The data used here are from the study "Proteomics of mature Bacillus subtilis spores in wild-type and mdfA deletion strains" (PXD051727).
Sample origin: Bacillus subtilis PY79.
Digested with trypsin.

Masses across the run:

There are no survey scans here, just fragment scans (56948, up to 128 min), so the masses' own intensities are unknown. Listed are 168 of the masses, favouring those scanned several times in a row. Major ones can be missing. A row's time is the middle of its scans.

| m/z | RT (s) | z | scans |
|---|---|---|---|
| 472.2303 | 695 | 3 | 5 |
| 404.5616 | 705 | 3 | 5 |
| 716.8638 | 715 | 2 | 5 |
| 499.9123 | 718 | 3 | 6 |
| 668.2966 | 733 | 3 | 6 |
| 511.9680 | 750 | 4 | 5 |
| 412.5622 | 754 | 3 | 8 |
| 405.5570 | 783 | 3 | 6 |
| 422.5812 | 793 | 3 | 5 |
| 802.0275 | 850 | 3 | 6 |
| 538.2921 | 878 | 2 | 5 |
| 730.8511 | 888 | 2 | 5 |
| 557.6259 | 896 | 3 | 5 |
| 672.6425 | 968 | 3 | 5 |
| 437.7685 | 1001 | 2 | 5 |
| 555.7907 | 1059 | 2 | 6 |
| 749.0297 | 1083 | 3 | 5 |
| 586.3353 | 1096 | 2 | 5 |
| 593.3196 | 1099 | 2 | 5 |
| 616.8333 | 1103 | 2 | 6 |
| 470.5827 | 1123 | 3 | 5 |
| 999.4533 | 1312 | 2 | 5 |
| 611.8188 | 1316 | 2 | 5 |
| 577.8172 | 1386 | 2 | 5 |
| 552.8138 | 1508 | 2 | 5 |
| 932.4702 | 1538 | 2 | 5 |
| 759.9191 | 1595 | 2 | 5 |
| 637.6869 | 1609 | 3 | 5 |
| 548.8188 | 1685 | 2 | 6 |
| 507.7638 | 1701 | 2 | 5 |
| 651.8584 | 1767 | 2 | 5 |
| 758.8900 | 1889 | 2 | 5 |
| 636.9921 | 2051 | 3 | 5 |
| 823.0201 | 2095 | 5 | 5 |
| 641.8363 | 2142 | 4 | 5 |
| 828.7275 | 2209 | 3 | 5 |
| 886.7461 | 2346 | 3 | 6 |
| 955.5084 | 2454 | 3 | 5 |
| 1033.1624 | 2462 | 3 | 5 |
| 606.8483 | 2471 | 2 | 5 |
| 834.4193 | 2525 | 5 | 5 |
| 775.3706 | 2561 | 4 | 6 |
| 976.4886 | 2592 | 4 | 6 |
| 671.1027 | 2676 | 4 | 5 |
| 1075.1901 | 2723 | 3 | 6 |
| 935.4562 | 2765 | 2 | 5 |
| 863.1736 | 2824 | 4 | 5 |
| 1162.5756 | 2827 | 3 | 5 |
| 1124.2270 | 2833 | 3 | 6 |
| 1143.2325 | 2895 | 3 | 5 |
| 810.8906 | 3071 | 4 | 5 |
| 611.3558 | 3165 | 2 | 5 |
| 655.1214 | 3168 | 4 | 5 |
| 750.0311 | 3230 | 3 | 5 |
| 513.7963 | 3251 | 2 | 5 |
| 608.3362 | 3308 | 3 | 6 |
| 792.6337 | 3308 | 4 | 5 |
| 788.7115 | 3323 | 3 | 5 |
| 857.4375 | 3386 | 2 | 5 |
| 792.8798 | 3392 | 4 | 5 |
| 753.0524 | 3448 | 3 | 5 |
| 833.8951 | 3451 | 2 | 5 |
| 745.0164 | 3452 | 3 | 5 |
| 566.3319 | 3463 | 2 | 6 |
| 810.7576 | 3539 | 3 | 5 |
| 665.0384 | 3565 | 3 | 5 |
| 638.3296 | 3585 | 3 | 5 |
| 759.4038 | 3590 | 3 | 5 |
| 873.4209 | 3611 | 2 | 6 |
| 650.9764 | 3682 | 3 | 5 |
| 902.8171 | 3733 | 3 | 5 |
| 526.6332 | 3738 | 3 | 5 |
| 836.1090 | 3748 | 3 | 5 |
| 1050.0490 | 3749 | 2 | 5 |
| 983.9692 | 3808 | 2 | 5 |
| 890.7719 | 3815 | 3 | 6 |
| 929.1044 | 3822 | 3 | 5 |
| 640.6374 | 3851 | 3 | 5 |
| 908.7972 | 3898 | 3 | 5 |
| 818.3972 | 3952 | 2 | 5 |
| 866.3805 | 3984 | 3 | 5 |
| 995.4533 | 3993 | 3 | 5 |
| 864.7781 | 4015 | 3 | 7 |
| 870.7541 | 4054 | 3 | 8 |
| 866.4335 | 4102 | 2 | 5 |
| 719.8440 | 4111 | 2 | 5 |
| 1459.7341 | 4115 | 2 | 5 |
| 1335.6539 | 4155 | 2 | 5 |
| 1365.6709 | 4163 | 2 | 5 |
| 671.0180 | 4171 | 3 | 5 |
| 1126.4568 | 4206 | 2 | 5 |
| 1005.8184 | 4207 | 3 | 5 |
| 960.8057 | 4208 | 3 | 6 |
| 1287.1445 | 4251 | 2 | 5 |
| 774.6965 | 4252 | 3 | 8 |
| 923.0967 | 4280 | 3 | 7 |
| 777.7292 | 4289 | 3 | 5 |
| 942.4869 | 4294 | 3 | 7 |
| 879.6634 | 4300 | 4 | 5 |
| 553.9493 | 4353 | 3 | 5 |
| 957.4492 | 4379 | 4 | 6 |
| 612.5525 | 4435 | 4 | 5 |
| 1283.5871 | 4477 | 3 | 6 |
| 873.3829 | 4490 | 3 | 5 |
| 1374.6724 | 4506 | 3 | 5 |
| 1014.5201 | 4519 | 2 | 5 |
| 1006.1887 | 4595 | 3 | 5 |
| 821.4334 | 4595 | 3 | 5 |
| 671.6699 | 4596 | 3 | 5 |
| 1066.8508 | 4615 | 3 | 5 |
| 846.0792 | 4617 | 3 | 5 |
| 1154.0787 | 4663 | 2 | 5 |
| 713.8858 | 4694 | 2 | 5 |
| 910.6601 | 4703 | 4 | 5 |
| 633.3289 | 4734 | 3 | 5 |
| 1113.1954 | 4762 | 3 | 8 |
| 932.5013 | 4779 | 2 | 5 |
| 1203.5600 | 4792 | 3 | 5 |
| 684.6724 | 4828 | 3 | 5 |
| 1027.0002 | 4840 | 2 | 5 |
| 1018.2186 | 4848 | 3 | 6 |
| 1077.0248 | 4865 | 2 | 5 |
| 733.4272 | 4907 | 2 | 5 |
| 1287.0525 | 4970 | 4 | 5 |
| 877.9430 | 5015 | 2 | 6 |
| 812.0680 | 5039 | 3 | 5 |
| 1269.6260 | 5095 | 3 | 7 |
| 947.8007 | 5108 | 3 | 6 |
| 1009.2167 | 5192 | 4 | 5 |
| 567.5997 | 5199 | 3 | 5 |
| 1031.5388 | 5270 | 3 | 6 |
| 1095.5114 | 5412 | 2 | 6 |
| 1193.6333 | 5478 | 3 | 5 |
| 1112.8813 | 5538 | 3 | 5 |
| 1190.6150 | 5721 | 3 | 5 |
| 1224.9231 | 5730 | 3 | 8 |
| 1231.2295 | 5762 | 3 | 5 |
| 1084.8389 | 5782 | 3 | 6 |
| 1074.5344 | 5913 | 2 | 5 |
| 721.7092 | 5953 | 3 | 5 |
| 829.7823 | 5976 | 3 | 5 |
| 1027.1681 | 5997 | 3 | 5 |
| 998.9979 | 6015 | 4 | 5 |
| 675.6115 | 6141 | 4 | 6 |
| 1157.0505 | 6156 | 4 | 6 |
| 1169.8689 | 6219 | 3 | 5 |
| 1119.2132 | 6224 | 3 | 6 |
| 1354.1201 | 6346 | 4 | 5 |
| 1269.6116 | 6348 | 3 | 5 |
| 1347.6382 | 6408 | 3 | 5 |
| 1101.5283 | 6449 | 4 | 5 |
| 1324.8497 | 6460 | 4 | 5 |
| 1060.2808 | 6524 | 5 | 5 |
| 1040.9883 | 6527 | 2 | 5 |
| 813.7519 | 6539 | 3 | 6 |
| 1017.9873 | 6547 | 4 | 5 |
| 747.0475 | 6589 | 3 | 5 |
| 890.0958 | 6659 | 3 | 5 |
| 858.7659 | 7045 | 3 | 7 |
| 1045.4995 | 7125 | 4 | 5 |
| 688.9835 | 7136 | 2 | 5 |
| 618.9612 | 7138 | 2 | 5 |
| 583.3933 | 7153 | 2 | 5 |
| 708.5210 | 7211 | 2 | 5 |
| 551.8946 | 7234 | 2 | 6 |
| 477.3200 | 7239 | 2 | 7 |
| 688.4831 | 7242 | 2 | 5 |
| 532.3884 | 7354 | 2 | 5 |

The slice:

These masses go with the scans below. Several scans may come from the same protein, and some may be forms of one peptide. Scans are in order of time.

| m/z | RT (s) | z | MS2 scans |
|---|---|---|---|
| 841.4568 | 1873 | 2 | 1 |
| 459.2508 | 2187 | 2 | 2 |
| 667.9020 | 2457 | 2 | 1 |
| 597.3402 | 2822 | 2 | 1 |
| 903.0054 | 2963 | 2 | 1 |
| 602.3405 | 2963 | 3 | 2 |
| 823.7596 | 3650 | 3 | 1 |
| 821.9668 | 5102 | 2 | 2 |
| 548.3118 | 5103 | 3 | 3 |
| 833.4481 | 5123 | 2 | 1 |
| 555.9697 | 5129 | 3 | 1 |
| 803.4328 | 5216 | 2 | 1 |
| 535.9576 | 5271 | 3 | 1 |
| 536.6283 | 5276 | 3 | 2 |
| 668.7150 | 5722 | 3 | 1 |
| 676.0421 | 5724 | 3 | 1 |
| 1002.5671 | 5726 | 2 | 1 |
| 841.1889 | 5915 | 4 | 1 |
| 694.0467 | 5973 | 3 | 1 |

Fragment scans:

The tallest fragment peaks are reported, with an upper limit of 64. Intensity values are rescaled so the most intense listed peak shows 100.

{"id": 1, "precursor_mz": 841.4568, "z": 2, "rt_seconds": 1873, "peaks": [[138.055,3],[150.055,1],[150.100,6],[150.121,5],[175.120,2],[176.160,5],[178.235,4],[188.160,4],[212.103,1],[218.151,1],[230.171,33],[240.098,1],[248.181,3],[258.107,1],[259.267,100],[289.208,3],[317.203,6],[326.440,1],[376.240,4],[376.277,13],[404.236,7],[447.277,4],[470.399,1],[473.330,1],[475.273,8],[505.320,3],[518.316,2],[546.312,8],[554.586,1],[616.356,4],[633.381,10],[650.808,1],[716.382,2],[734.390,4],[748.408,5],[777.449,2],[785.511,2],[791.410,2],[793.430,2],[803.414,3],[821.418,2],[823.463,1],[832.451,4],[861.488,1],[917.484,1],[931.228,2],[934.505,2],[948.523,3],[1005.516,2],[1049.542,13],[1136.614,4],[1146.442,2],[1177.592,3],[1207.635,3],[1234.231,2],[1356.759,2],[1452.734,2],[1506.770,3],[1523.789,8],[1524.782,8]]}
Ions assigned: 376.28 is y1 +K[+229.1629], 505.32 is y2 +E, 633.38 is y3 +Q, 748.41 is y4 +D, 861.49 is y5 +L, 948.52 is y6 +S, 1136.61 is y8 +ST, 1207.64 is y9 +A, 317.20 is b1 +[+229.1629]-S, 404.24 is b2 +S, 475.27 is b3 +A, 546.31 is b4 +A, 734.39 is b6 +ST, 821.42 is b7 +S, 934.51 is b8 +L, 1049.54 is b9 +D, 1177.59 is b10 +Q, 616.36 is y3-NH3, 716.38 is b6-H2O, 803.41 is b7-H2O, 289.21 is a1, 376.24 is a2, 447.28 is a3, 518.32 is a4, 793.43 is a7, 832.45 is precursor-H2O(2+), 230.17 is cleaved tag
Likeliest peptide: [+229.1629]-SSAASTSLDQEK[+229.1629]
Posterior probability: 99%

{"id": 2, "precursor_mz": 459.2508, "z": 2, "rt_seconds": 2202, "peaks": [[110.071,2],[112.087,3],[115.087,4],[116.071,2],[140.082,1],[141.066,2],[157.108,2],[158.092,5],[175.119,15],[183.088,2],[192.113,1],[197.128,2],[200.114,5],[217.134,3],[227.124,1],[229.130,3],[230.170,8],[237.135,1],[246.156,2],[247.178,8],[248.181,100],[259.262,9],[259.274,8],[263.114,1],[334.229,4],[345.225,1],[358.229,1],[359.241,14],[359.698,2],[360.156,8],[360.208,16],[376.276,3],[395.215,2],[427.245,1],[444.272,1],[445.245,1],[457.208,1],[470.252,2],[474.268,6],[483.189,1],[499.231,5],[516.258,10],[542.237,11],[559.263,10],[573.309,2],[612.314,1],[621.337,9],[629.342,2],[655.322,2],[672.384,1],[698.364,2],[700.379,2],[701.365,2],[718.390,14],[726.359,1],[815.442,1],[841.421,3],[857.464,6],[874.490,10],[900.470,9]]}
Ions assigned: none made
Likeliest peptide: unknown

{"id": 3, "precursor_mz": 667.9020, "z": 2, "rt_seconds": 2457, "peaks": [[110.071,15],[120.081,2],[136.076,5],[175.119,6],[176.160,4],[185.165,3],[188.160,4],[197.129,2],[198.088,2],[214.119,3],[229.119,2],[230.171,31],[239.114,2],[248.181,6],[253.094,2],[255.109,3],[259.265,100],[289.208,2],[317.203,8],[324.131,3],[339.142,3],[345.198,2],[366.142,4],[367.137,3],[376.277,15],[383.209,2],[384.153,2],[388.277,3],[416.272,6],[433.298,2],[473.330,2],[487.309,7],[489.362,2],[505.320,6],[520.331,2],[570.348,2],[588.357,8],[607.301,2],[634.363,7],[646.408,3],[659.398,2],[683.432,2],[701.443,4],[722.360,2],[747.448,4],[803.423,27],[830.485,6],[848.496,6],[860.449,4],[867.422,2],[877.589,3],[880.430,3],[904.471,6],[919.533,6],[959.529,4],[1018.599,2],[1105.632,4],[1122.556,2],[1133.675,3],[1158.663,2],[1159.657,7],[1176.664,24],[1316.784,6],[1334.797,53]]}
Ions assigned: 376.28 is y1 +K[+229.1629], 505.32 is y2 +E, 634.36 is y3 +E, 747.45 is y4 +I, 848.50 is y5 +T, 919.53 is y6 +A, 1018.60 is y7 +V, 317.20 is b1 +[+229.1629]-S, 416.27 is b2 +V, 487.31 is b3 +A, 588.36 is b4 +T, 701.44 is b5 +I, 830.49 is b6 +E, 959.53 is b7 +E, 570.35 is b4-H2O, 683.43 is b5-H2O, 289.21 is a1, 388.28 is a2, 1334.80 is precursor, 230.17 is cleaved tag
Likeliest peptide: [+229.1629]-SVATIEEK[+229.1629]
Posterior probability: 99%

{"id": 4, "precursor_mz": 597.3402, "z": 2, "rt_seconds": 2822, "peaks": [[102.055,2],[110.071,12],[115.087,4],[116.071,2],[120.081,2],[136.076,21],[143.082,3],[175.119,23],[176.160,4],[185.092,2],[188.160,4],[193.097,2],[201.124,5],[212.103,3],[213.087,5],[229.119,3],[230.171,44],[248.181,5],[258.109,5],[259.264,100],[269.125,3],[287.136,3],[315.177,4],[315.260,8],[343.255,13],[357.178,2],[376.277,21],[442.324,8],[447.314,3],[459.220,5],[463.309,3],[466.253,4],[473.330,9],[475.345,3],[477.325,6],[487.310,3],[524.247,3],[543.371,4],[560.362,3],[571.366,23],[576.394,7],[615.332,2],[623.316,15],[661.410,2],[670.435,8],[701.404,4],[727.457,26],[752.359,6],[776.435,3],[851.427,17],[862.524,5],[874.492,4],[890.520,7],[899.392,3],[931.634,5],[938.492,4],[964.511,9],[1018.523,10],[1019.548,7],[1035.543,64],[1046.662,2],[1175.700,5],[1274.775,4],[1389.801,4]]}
Ions assigned: 175.12 is y1 +R, 524.25 is y4 +GYE, 623.32 is y5 +V, 752.36 is y6 +E, 851.43 is y7 +V, 343.26 is b1 +[+229.1629]-L, 442.32 is b2 +V, 571.37 is b3 +E, 670.44 is b4 +V, 727.46 is b5 +G, 890.52 is b6 +Y, 287.14 is y2-NH3, 315.26 is a1, 543.37 is a3, 862.52 is a6, 102.06 is E immonium, 136.08 is Y immonium, 230.17 is cleaved tag
Likeliest peptide: [+229.1629]-LVEVGYER
Posterior probability: 99%

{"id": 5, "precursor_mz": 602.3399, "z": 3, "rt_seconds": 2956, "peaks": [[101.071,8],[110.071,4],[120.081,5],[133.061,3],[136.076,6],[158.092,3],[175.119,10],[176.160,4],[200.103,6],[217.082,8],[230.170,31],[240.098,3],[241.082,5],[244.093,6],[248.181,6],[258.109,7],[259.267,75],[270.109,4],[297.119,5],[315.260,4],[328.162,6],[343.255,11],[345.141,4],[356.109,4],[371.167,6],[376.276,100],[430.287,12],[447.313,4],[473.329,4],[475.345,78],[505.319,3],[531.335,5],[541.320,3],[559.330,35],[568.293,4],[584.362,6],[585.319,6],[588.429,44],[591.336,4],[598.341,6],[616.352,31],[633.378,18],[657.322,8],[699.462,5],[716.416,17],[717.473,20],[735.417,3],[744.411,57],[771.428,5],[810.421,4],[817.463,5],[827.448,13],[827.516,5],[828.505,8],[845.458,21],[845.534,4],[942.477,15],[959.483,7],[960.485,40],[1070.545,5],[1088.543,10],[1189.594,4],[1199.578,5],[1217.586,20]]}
Ions assigned: 376.28 is y1 +K[+229.1629], 475.35 is y2 +V, 588.43 is y3 +L, 717.47 is y4 +E, 845.53 is y5 +Q, 343.26 is b1 +[+229.1629]-L, 430.29 is b2 +S, 559.33 is b3 +E, 616.35 is b4 +G, 744.41 is b5 +Q, 845.46 is b6 +T, 960.49 is b7 +D, 1088.54 is b8 +Q, 1217.59 is b9 +E, 699.46 is y4-H2O, 827.52 is y5-H2O, 828.51 is y5-NH3, 541.32 is b3-H2O, 598.34 is b4-H2O, 827.45 is b6-H2O, 942.48 is b7-H2O, 1199.58 is b9-H2O, 315.26 is a1, 531.34 is a3, 716.42 is a5, 817.46 is a6, 1189.59 is a9, 217.08 is int SE, 240.10 is int QE-H2O, 244.09 is int DQ, 258.11 is int QE, 345.14 is int QTD, 101.07 is Q immonium, 230.17 is cleaved tag
Likeliest peptide: [+229.1629]-LSEGQTDQELVK[+229.1629]
Posterior probability: 99%

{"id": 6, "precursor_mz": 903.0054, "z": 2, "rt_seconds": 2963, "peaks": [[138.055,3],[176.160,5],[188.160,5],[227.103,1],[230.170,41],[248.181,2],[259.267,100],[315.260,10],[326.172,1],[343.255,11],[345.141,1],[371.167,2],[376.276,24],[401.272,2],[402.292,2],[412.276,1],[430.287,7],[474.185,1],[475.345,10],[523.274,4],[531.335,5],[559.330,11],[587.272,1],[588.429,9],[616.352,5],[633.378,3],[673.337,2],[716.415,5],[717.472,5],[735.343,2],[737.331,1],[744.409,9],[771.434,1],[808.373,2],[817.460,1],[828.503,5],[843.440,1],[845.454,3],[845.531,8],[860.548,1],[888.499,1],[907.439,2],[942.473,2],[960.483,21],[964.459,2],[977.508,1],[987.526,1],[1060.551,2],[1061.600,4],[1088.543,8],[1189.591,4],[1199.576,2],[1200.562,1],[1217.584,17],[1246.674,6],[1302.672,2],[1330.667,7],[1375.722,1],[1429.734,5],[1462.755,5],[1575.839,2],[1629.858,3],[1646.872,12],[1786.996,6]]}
The same neutral mass as scan 5, at another charge and at about the same time. Recurring here: that scan's b7, b8, b9, y1, y2, y3, y4 and y5.
Ions assigned: 376.28 is y1 +K[+229.1629], 475.35 is y2 +V, 588.43 is y3 +L, 717.47 is y4 +E, 845.53 is y5 +Q, 1061.60 is y7 +TD, 1246.67 is y9 +GQ, 1375.72 is y10 +E, 1462.76 is y11 +S, 343.26 is b1 +[+229.1629]-L, 430.29 is b2 +S, 559.33 is b3 +E, 616.35 is b4 +G, 744.41 is b5 +Q, 845.45 is b6 +T, 960.48 is b7 +D, 1088.54 is b8 +Q, 1217.58 is b9 +E, 1330.67 is b10 +L, 1429.73 is b11 +V, 828.50 is y5-NH3, 412.28 is b2-H2O, 942.47 is b7-H2O, 1199.58 is b9-H2O, 1200.56 is b9-NH3, 315.26 is a1, 402.29 is a2, 531.34 is a3, 716.42 is a5, 817.46 is a6, 1060.55 is a8, 1189.59 is a9, 1302.67 is a10, 345.14 is int QTD, 474.19 is int TDQE, 230.17 is cleaved tag
Likeliest peptide: [+229.1629]-LSEGQTDQELVK[+229.1629]
Posterior probability: 99%

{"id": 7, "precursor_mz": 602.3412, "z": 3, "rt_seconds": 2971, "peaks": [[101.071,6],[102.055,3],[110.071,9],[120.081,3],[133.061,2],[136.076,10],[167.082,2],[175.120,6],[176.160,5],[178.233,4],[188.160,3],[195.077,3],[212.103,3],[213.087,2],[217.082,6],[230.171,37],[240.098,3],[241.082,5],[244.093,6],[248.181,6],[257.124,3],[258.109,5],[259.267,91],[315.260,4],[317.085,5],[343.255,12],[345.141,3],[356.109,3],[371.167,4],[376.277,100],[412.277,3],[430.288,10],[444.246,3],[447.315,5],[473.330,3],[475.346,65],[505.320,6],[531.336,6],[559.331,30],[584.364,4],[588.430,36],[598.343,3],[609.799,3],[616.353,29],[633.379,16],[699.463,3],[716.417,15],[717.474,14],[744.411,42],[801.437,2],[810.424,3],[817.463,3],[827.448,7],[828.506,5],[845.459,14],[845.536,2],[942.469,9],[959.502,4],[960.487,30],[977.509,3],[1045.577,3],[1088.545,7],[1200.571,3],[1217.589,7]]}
Same precursor as scan 5 and at about the same time. Recurring here: scan 5's b7, b8, b9, y1, y2, y3, y4 and y5.
Ions assigned: 376.28 is y1 +K[+229.1629], 475.35 is y2 +V, 588.43 is y3 +L, 717.47 is y4 +E, 845.54 is y5 +Q, 343.26 is b1 +[+229.1629]-L, 430.29 is b2 +S, 559.33 is b3 +E, 616.35 is b4 +G, 744.41 is b5 +Q, 845.46 is b6 +T, 960.49 is b7 +D, 1088.55 is b8 +Q, 1217.59 is b9 +E, 699.46 is y4-H2O, 828.51 is y5-NH3, 412.28 is b2-H2O, 598.34 is b4-H2O, 827.45 is b6-H2O, 942.47 is b7-H2O, 1200.57 is b9-NH3, 315.26 is a1, 531.34 is a3, 716.42 is a5, 817.46 is a6, 217.08 is int SE, 240.10 is int QE-H2O, 244.09 is int DQ, 258.11 is int QE, 345.14 is int QTD, 101.07 is Q immonium, 102.06 is E immonium, 230.17 is cleaved tag
Likeliest peptide: [+229.1629]-LSEGQTDQELVK[+229.1629]
Posterior probability: 99%

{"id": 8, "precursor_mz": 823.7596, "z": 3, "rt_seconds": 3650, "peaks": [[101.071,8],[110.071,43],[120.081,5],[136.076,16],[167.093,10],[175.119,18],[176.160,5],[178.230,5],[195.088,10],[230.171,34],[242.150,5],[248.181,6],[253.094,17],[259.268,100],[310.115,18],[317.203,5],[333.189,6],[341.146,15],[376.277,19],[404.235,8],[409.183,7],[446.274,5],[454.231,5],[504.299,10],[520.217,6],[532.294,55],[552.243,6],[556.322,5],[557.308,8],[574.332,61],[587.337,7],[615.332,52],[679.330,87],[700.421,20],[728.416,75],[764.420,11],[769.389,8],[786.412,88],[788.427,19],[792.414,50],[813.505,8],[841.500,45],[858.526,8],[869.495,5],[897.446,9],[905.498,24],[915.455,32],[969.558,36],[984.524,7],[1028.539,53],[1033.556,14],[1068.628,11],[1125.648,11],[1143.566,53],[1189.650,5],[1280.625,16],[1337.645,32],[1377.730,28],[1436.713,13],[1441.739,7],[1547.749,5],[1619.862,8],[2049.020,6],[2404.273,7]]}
Ions assigned: 175.12 is y1 +R, 333.19 is y3 +AS, 446.27 is y4 +L, 574.33 is y5 +Q, 786.41 is y7 +PD, 915.46 is y8 +E, 1028.54 is y9 +I, 1143.57 is y10 +D, 1280.63 is y11 +H, 1337.65 is y12 +G, 1436.71 is y13 +V, 317.20 is b1 +[+229.1629]-S, 404.24 is b2 +S, 532.29 is b3 +Q, 679.33 is b4 +M[+15.9949], 792.41 is b5 +L, 905.50 is b6 +I, 1033.56 is b7 +Q, 1189.65 is b9 +VG, 1441.74 is b11 +HD, 556.32 is y5-H2O, 557.31 is y5-NH3, 769.39 is y7-NH3, 897.45 is y8-H2O, 1547.75 is y14-NH3, 2049.02 is y18-NH3, 615.33 is b4-CH4SO, 728.42 is b5-CH4SO, 841.50 is b6-CH4SO, 969.56 is b7-CH4SO, 1068.63 is b8-CH4SO, 1125.65 is b9-CH4SO, 1377.73 is b11-CH4SO, 1619.86 is b13-CH4SO, 504.30 is a3, 764.42 is a5, 167.09 is int GH-CO, 195.09 is int GH, 242.15 is int IQ, 253.09 is int HD, 310.12 is int GHD, 341.15 is int PDQ, 409.18 is int VGHD, 454.23 is int PDQL, 101.07 is Q immonium, 110.07 is H immonium, 230.17 is cleaved tag
Likeliest peptide: [+229.1629]-SSQM[+15.9949]LIQVGHDIEPDQLASR
Posterior probability: 99%

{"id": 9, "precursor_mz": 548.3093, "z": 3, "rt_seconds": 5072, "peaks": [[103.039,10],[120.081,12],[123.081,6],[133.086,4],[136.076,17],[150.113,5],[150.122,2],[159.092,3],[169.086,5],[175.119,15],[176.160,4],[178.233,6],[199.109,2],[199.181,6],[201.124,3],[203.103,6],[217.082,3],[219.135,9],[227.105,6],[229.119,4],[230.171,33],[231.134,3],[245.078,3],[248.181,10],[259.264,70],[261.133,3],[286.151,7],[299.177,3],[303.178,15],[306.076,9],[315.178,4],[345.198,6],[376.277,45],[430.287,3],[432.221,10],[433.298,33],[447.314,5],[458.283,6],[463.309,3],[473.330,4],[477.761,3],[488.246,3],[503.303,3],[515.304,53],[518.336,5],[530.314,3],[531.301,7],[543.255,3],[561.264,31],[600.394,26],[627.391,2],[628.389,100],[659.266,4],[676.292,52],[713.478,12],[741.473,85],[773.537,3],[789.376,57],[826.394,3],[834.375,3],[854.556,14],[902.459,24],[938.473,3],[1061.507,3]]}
Ions assigned: 175.12 is y1 +R, 303.18 is y2 +Q, 432.22 is y3 +E, 561.26 is y4 +E, 676.29 is y5 +D, 789.38 is y6 +I, 902.46 is y7 +I, 345.20 is b1 +[+229.1629]-D, 458.28 is b2 +L, 515.30 is b3 +G, 628.39 is b4 +L, 741.47 is b5 +L, 854.56 is b6 +I, 286.15 is y2-NH3, 543.26 is y4-H2O, 659.27 is y5-NH3, 430.29 is a2, 600.39 is a4, 713.48 is a5, 201.12 is int ID-CO, 217.08 is int DE-CO, 229.12 is int ID, 245.08 is int DE, 230.17 is cleaved tag
Likeliest peptide: [+229.1629]-DLGLLIIDEEQR
Posterior probability: 90%

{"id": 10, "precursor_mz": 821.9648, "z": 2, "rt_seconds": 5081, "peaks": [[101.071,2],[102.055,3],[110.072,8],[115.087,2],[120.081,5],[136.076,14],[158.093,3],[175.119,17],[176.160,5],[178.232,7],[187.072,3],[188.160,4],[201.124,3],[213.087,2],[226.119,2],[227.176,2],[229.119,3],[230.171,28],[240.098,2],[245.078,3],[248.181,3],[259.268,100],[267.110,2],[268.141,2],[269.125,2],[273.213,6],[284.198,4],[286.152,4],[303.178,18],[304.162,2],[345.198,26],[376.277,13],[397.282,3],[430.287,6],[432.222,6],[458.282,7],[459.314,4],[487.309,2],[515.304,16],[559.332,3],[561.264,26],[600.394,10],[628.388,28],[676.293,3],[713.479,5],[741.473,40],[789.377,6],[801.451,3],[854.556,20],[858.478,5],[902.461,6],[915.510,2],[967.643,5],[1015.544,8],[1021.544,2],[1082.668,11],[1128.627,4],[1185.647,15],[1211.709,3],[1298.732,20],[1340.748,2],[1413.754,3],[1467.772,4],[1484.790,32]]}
The same neutral mass as scan 9, in a different charge state and at about the same time. Recurring here: that scan's b6, y1, y2, y3, y4, y5, y6 and y7.
Ions assigned: 175.12 is y1 +R, 303.18 is y2 +Q, 432.22 is y3 +E, 561.26 is y4 +E, 676.29 is y5 +D, 789.38 is y6 +I, 902.46 is y7 +I, 1015.54 is y8 +L, 1128.63 is y9 +L, 1185.65 is y10 +G, 1298.73 is y11 +L, 345.20 is b1 +[+229.1629]-D, 458.28 is b2 +L, 515.30 is b3 +G, 628.39 is b4 +L, 741.47 is b5 +L, 854.56 is b6 +I, 967.64 is b7 +I, 1082.67 is b8 +D, 1211.71 is b9 +E, 1340.75 is b10 +E, 158.09 is y1-NH3, 286.15 is y2-NH3, 430.29 is a2, 487.31 is a3, 600.39 is a4, 713.48 is a5, 201.12 is int ID-CO, 227.18 is int LL, 229.12 is int ID, 245.08 is int DE, 284.20 is int LGL, 397.28 is int LGLL, 101.07 is Q immonium, 102.06 is E immonium, 230.17 is cleaved tag
Likeliest peptide: [+229.1629]-DLGLLIIDEEQR
Posterior probability: 99%

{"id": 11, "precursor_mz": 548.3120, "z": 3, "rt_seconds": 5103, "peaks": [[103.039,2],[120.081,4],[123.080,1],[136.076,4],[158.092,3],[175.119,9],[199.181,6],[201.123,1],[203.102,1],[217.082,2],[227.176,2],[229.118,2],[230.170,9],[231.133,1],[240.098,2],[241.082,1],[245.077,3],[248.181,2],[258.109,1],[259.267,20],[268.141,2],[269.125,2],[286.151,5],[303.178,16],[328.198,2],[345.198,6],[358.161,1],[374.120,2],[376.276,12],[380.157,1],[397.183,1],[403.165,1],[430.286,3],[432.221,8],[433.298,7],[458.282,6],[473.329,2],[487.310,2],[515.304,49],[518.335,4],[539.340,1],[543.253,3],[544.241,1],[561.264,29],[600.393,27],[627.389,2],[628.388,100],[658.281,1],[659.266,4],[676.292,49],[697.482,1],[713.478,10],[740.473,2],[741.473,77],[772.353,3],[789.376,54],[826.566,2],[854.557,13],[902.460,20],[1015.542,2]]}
Same neutral mass as scan 10, at another charge and at about the same time. The peaks in common include that scan's y1, y2, y3, y4, y5, y6, y7 and y8.
Ions assigned: 175.12 is y1 +R, 303.18 is y2 +Q, 432.22 is y3 +E, 561.26 is y4 +E, 676.29 is y5 +D, 789.38 is y6 +I, 902.46 is y7 +I, 1015.54 is y8 +L, 345.20 is b1 +[+229.1629]-D, 458.28 is b2 +L, 515.30 is b3 +G, 628.39 is b4 +L, 741.47 is b5 +L, 854.56 is b6 +I, 158.09 is y1-NH3, 286.15 is y2-NH3, 543.25 is y4-H2O, 544.24 is y4-NH3, 658.28 is y5-H2O, 659.27 is y5-NH3, 772.35 is y6-NH3, 430.29 is a2, 487.31 is a3, 600.39 is a4, 713.48 is a5, 826.57 is a6, 199.18 is int LL-CO, 201.12 is int ID-CO, 217.08 is int DE-CO, 227.18 is int LL, 229.12 is int ID, 240.10 is int EQ-H2O, 245.08 is int DE, 258.11 is int EQ, 358.16 is int IDE, 374.12 is int DEE, 230.17 is cleaved tag
Likeliest peptide: [+229.1629]-DLGLLIIDEEQR
Posterior probability: 99%

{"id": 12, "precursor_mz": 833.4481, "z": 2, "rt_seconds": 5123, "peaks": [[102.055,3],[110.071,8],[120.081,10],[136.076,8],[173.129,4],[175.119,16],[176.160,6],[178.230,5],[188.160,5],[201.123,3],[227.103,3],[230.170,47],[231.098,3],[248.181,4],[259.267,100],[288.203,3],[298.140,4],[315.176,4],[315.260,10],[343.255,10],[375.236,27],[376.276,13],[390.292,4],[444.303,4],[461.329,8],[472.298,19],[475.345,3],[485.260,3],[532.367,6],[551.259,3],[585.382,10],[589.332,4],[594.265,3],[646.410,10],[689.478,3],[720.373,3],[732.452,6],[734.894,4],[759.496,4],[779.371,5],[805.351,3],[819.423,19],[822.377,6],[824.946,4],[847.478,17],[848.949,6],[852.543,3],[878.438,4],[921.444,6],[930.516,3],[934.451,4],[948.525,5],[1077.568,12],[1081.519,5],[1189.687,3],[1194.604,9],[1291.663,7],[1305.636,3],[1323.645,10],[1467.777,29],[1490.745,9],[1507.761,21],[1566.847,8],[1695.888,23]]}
Ions assigned: 175.12 is y1 +R, 288.20 is y2 +I, 375.24 is y3 +S, 589.33 is y5 +VD, 819.42 is y7 +TE, 934.45 is y8 +D, 1081.52 is y9 +F, 1194.60 is y10 +L, 1323.65 is y11 +E, 343.26 is b1 +[+229.1629]-I, 472.30 is b2 +E, 585.38 is b3 +L, 732.45 is b4 +F, 847.48 is b5 +D, 948.53 is b6 +T, 1077.57 is b7 +E, 1291.66 is b9 +VD, 1305.64 is y11-H2O, 930.52 is b6-H2O, 315.26 is a1, 444.30 is a2, 102.06 is E immonium, 120.08 is F immonium, 230.17 is cleaved tag
Likeliest peptide: [+229.1629]-IELFDTEVDSIR
Posterior probability: 99%

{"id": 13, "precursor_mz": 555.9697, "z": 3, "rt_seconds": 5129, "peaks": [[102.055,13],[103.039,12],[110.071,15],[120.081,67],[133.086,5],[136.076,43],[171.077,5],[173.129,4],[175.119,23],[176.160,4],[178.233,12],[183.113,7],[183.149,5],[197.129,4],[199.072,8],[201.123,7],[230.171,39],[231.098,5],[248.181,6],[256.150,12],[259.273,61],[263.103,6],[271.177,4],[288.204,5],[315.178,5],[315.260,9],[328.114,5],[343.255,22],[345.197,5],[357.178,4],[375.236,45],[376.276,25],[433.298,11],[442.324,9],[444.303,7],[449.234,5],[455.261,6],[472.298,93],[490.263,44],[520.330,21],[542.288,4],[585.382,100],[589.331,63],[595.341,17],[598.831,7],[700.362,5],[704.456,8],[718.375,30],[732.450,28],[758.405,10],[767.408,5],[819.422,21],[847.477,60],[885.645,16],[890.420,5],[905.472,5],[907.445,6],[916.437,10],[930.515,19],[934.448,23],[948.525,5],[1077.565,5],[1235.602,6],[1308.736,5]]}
Same neutral mass as scan 12, at another charge and at about the same time. Recurring here: scan 12's b6, b7, y1, y2, y3, y5, y7 and y8.
Ions assigned: 175.12 is y1 +R, 288.20 is y2 +I, 375.24 is y3 +S, 490.26 is y4 +D, 589.33 is y5 +V, 718.38 is y6 +E, 819.42 is y7 +T, 934.45 is y8 +D, 343.26 is b1 +[+229.1629]-I, 472.30 is b2 +E, 585.38 is b3 +L, 732.45 is b4 +F, 847.48 is b5 +D, 948.53 is b6 +T, 1077.57 is b7 +E, 271.18 is y2-NH3, 700.36 is y6-H2O, 916.44 is y8-H2O, 930.52 is b6-H2O, 315.26 is a1, 444.30 is a2, 704.46 is a4, 173.13 is int SI-CO, 183.11 is int SI-H2O, 201.12 is int SI, 231.10 is int TE, 263.10 is int FD, 102.06 is E immonium, 120.08 is F immonium, 230.17 is cleaved tag
Likeliest peptide: [+229.1629]-IELFDTEVDSIR
Posterior probability: 99%

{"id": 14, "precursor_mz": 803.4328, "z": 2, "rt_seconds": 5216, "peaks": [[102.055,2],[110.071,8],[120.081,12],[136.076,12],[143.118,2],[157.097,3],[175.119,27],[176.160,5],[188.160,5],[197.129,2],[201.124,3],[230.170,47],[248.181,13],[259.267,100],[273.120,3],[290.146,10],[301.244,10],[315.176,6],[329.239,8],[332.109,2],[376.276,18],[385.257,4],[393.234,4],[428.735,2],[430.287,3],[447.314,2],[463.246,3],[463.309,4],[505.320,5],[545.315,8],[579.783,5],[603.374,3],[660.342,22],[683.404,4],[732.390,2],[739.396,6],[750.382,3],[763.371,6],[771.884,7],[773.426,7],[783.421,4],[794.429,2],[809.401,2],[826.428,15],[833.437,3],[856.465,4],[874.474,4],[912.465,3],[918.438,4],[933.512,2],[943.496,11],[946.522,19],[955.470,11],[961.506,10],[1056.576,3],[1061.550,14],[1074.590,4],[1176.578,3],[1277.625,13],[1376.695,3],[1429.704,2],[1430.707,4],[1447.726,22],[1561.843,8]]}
Ions assigned: 175.12 is y1 +R, 290.15 is y2 +D, 732.39 is y6, 833.44 is y7 +T, 946.52 is y8 +L, 1061.55 is y9 +D, 1176.58 is y10 +D, 1277.63 is y11 +T, 329.24 is b1 +[+229.1629]-V, 430.29 is b2 +T, 545.32 is b3 +D, 660.34 is b4 +D, 773.43 is b5 +L, 874.47 is b6 +T, 961.51 is b7 +S, 1074.59 is b8 +L, 273.12 is y2-NH3, 579.78 is y10-H2O(2+), 856.47 is b6-H2O, 943.50 is b7-H2O, 1056.58 is b8-H2O, 301.24 is a1, 933.51 is a7, 794.43 is precursor-H2O(2+), 332.11 is int TDD, 102.06 is E immonium, 230.17 is cleaved tag
Likeliest peptide: [+229.1629]-VTDDLTSLLEDR
Posterior probability: 99%

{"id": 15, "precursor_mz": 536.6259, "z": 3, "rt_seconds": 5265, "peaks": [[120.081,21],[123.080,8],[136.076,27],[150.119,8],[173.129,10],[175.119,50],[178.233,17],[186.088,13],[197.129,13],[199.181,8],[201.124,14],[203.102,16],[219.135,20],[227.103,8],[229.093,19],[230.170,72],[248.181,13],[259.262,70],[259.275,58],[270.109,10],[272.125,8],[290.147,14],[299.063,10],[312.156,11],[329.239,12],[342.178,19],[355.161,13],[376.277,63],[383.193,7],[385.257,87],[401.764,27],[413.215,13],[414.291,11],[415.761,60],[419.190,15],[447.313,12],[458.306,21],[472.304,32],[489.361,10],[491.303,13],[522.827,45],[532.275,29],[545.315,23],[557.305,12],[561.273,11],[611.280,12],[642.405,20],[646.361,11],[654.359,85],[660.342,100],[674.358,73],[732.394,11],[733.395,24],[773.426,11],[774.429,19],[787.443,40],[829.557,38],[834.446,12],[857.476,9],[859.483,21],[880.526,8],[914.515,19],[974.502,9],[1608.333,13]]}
Ions assigned: 175.12 is y1 +R, 290.15 is y2 +D, 419.19 is y3 +E, 532.28 is y4 +L, 732.39 is y6 +SL, 329.24 is b1 +[+229.1629]-V, 545.32 is b3 +TD, 660.34 is b4 +D, 773.43 is b5 +L, 230.17 is cleaved tag, 733.40 is y6+i, 774.43 is b5+i
Likeliest peptide: [+229.1629]-VTDDLTSLLEDR picked at isotope +2
Posterior probability: 99%

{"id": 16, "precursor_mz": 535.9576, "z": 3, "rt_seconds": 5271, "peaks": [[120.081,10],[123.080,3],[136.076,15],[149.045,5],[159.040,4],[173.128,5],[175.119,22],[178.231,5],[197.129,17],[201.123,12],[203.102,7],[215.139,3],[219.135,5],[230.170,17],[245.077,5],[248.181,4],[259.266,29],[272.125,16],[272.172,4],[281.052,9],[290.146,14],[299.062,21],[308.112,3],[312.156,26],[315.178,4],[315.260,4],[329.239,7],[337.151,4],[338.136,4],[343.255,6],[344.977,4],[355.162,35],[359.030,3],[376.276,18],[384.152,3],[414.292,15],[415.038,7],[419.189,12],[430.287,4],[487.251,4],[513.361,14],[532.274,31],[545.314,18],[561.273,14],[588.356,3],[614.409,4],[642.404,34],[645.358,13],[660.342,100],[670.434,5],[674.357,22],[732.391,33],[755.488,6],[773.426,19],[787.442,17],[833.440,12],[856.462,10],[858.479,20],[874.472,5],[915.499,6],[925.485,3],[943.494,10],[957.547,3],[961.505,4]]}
The same neutral mass as scan 14, in a different charge state. Recurring here: scan 14's b4, b5, b6, b7, y1, y2, y6 and y7.
Ions assigned: 175.12 is y1 +R, 290.15 is y2 +D, 419.19 is y3 +E, 532.27 is y4 +L, 645.36 is y5 +L, 732.39 is y6 +S, 833.44 is y7 +T, 329.24 is b1 +[+229.1629]-V, 430.29 is b2 +T, 545.31 is b3 +D, 660.34 is b4 +D, 773.43 is b5 +L, 874.47 is b6 +T, 961.51 is b7 +S, 856.46 is b6-H2O, 943.49 is b7-H2O, 230.17 is cleaved tag
Likeliest peptide: [+229.1629]-VTDDLTSLLEDR
Posterior probability: 99%

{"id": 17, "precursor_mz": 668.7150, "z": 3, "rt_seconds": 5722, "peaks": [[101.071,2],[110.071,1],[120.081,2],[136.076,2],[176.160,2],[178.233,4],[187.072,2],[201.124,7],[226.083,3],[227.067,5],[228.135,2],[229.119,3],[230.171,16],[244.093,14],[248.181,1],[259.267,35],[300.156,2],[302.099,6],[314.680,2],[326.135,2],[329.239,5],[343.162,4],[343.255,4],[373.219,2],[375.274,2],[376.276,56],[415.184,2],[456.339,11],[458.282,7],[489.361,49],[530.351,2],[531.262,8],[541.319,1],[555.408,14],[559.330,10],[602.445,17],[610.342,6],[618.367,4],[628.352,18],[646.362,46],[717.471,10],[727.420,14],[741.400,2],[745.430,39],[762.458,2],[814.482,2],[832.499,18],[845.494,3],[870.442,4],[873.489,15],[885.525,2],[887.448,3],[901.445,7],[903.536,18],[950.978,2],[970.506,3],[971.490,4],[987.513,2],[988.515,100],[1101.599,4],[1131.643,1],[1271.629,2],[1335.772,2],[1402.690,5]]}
Ions assigned: 376.28 is y1 +K[+229.1629], 489.36 is y2 +I, 602.45 is y3 +L, 717.47 is y4 +D, 832.50 is y5 +D, 903.54 is y6 +A, 1131.64 is y8 +DI, 329.24 is b1 +[+229.1629]-V, 458.28 is b2 +E, 559.33 is b3 +T, 646.36 is b4 +S, 745.43 is b5 +V, 873.49 is b6 +Q, 988.52 is b7 +D, 1101.60 is b8 +I, 1402.69 is b11 +ADD, 814.48 is y5-H2O, 885.53 is y6-H2O, 541.32 is b3-H2O, 628.35 is b4-H2O, 727.42 is b5-H2O, 970.51 is b7-H2O, 971.49 is b7-NH3, 618.37 is a4, 845.49 is a6, 187.07 is int AD, 201.12 is int DI-CO, 228.14 is int VQ, 229.12 is int DI, 244.09 is int QD, 300.16 is int DIA, 302.10 is int ADD, 343.16 is int VQD, 415.18 is int DIAD, 101.07 is Q immonium, 230.17 is cleaved tag
Likeliest peptide: [+229.1629]-VETSVQDIADDLIK[+229.1629]
Posterior probability: 99%

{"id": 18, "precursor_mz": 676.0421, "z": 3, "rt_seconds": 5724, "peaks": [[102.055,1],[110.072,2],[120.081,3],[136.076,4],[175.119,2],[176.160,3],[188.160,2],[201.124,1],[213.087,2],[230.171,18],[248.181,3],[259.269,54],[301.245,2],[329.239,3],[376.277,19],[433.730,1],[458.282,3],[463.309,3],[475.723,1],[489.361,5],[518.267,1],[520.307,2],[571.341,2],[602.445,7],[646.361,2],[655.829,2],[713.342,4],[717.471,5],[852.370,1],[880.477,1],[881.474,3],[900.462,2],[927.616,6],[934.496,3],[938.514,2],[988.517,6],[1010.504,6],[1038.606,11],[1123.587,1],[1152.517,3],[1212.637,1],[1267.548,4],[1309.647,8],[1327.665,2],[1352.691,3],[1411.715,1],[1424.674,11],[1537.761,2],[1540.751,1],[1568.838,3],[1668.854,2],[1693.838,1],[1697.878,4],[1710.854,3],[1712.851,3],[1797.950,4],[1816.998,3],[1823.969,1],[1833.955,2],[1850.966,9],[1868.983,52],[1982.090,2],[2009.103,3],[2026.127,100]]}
Relative to scan 17, the neutral mass is about 21.98 Da heavier. Recurring here: that scan's b1, b2, b4, y1, y2, y3 and y4. Shifted by that mass: scan 17's b7 to 1010.50, b8 to 1123.59, b11 to 1424.67.
Ions assigned: 376.28 is y1 +K[+229.1629], 489.36 is y2 +I, 602.45 is y3 +L, 717.47 is y4 +D, 1568.84 is y12, 1697.88 is y13 +E, 329.24 is b1 +[+229.1629]-V, 458.28 is b2 +E, 646.36 is b4 +TS, 1010.50 is b7 +VQD[+21.9819], 1123.59 is b8 +I, 1309.65 is b10 +AD, 1424.67 is b11 +D, 1537.76 is b12 +L, 301.25 is a1, 102.06 is E immonium, 230.17 is cleaved tag
Likeliest peptide: [+229.1629]-VETSVQDIADDLIK[+229.1629], carrying a sodium ion in place of a proton (+21.982 Da) at an undetermined site
Posterior probability: 90%

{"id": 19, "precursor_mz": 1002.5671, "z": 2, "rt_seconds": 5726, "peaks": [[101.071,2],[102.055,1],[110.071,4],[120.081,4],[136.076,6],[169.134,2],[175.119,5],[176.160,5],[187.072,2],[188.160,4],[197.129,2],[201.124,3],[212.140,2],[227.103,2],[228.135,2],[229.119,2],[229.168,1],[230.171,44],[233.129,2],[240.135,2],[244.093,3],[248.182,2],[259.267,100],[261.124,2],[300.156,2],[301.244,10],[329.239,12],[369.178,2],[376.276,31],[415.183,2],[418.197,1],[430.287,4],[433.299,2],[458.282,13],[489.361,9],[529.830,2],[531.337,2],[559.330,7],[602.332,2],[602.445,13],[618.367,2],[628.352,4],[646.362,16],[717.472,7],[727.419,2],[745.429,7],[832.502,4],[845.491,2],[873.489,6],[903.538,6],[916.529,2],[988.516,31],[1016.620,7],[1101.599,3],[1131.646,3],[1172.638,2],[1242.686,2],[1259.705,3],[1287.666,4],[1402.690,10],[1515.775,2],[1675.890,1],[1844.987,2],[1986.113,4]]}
The same neutral mass as scan 17, in a different charge state and at about the same time. The peaks in common include that scan's b11, y1, y2, y3, y4, y5, y6 and y8.
Ions assigned: 376.28 is y1 +K[+229.1629], 489.36 is y2 +I, 602.45 is y3 +L, 717.47 is y4 +D, 832.50 is y5 +D, 903.54 is y6 +A, 1016.62 is y7 +I, 1131.65 is y8 +D, 1259.71 is y9 +Q, 1675.89 is y13, 329.24 is b1 +[+229.1629]-V, 458.28 is b2 +E, 559.33 is b3 +T, 646.36 is b4 +S, 745.43 is b5 +V, 873.49 is b6 +Q, 988.52 is b7 +D, 1101.60 is b8 +I, 1172.64 is b9 +A, 1287.67 is b10 +D, 1402.69 is b11 +D, 1515.78 is b12 +L, 1242.69 is y9-NH3, 628.35 is b4-H2O, 727.42 is b5-H2O, 301.24 is a1, 430.29 is a2, 531.34 is a3, 618.37 is a4, 845.49 is a6, 187.07 is int AD, 201.12 is int DI-CO, 228.14 is int VQ, 229.12 is int DI, 244.09 is int QD, 300.16 is int DIA, 415.18 is int DIAD, 101.07 is Q immonium, 102.06 is E immonium, 230.17 is cleaved tag
Likeliest peptide: [+229.1629]-VETSVQDIADDLIK[+229.1629]
Posterior probability: 99%

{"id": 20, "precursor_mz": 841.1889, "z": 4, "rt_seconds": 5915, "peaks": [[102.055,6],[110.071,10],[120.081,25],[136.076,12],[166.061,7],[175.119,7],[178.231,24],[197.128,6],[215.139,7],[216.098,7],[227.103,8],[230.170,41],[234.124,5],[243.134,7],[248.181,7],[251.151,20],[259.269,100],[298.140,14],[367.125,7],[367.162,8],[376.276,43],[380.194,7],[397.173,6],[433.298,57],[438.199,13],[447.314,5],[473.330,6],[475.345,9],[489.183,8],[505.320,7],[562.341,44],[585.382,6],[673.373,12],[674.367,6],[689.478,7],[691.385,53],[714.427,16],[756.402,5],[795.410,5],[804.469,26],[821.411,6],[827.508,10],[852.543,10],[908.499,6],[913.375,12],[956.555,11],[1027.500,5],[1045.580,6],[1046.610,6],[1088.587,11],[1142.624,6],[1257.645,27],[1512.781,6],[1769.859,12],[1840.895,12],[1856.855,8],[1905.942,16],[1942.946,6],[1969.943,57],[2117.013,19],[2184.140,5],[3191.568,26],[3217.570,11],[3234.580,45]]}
Ions assigned: 376.28 is y1 +K[+229.1629], 433.30 is y2 +G, 562.34 is y3 +E, 691.39 is y4 +E, 804.47 is y5 +L, 251.15 is b2 +IH, 380.19 is b3 +E, 913.38 is b7, 1769.86 is b12, 1840.90 is b13 +A, 1969.94 is b14 +E, 2117.01 is b15 +F, 673.37 is y4-H2O, 1905.94 is b14-CH4SO, 197.13 is int IT-H2O, 215.14 is int IT, 216.10 is int TN, 243.13 is int LE, 102.06 is E immonium, 110.07 is H immonium, 120.08 is F immonium, 230.17 is cleaved tag
Likeliest peptide: IHEM[+15.9949]EEQLQK[+229.1629]EEAEFITNLLEEGK[+229.1629]
Posterior probability: 99%

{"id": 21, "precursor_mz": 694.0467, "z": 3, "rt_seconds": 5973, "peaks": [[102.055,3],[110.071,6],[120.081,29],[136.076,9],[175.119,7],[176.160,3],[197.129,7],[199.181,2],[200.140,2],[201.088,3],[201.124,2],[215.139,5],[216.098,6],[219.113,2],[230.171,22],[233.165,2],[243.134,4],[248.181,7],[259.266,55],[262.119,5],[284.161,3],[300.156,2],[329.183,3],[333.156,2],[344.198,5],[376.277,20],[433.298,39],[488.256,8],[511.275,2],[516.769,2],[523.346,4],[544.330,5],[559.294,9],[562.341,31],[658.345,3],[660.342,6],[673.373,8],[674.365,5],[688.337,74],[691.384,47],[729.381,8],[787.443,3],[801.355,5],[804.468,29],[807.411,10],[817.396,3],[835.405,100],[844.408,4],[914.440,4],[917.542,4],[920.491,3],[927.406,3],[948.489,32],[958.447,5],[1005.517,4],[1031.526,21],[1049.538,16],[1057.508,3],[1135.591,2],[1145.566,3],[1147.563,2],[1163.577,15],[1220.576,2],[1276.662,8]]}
Against scan 20, this peptide measures about 1281.61 Da lighter. Shared peaks include scan 20's y1, y2, y3, y4 and y5. Shifted by that mass: that scan's b12 to 488.26 (b2 here), b13 to 559.29 (b3 here), b14 to 688.34 (b4 here), b15 to 835.41 (b5 here).
Ions assigned: 376.28 is y1 +K[+229.1629], 433.30 is y2 +G, 562.34 is y3 +E, 691.38 is y4 +E, 804.47 is y5 +L, 488.26 is b2 +[+229.1629]-EE, 559.29 is b3 +A, 688.34 is b4 +E, 835.41 is b5 +F, 948.49 is b6 +I, 1049.54 is b7 +T, 1163.58 is b8 +N, 1276.66 is b9 +L, 544.33 is y3-H2O, 673.37 is y4-H2O, 787.44 is y5-NH3, 817.40 is b5-H2O, 1031.53 is b7-H2O, 1145.57 is b8-H2O, 660.34 is a4, 807.41 is a5, 920.49 is a6, 1135.59 is a8, 197.13 is int IT-H2O, 201.09 is int EA, 215.14 is int IT, 216.10 is int TN, 243.13 is int LE, 329.18 is int ITN, 102.06 is E immonium, 120.08 is F immonium, 230.17 is cleaved tag
Likeliest peptide: [+229.1629]-EEAEFITNLLEEGK[+229.1629]
Posterior probability: 99%

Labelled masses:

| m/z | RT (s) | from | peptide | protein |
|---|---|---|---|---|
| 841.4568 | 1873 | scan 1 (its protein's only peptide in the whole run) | [+229.1629]-SSAASTSLDQEK[+229.1629] | bshC (rests on one peptide) |
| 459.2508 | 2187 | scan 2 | not assigned | - |
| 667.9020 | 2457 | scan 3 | [+229.1629]-SVATIEEK[+229.1629] | mfd |
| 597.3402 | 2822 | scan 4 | [+229.1629]-LVEVGYER | mfd |
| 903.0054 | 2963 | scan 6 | [+229.1629]-LSEGQTDQELVK[+229.1629] | mfd |
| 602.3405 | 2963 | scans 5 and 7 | [+229.1629]-LSEGQTDQELVK[+229.1629] | mfd |
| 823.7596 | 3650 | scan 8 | [+229.1629]-SSQM[+15.9949]LIQVGHDIEPDQLASR | mfd |
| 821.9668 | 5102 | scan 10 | [+229.1629]-DLGLLIIDEEQR | mfd |
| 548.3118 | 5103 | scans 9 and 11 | [+229.1629]-DLGLLIIDEEQR | mfd |
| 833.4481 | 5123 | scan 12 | [+229.1629]-IELFDTEVDSIR | mfd |
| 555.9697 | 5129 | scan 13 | [+229.1629]-IELFDTEVDSIR | mfd |
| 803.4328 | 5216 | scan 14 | [+229.1629]-VTDDLTSLLEDR | mfd |
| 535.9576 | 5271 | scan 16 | [+229.1629]-VTDDLTSLLEDR | mfd |
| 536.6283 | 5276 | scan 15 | [+229.1629]-VTDDLTSLLEDR picked at isotope +2 | mfd |
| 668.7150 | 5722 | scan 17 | [+229.1629]-VETSVQDIADDLIK[+229.1629] | mfd |
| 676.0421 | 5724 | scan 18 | [+229.1629]-VETSVQDIADDLIK[+229.1629] + a sodium ion in place of a proton (+21.982 Da) (site open) | mfd |
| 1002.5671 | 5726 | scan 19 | [+229.1629]-VETSVQDIADDLIK[+229.1629] | mfd |
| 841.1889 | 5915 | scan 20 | IHEM[+15.9949]EEQLQK[+229.1629]EEAEFITNLLEEGK[+229.1629] | mfd |
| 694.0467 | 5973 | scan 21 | [+229.1629]-EEAEFITNLLEEGK[+229.1629] | mfd |

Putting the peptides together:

- Scans 3, 4, 5, 6, 7, 8, 9, 10, 11, 12, 13, 14, 15, 16, 17, 18, 19, 20 and 21: 10 peptides of Transcription-repair-coupling factor (mfd, P37474). These scans cover residues 66-77, 137-164, 194-205, 274-285, 315-338, 580-593, 745-756 and 1051-1058 of its 1177 residues.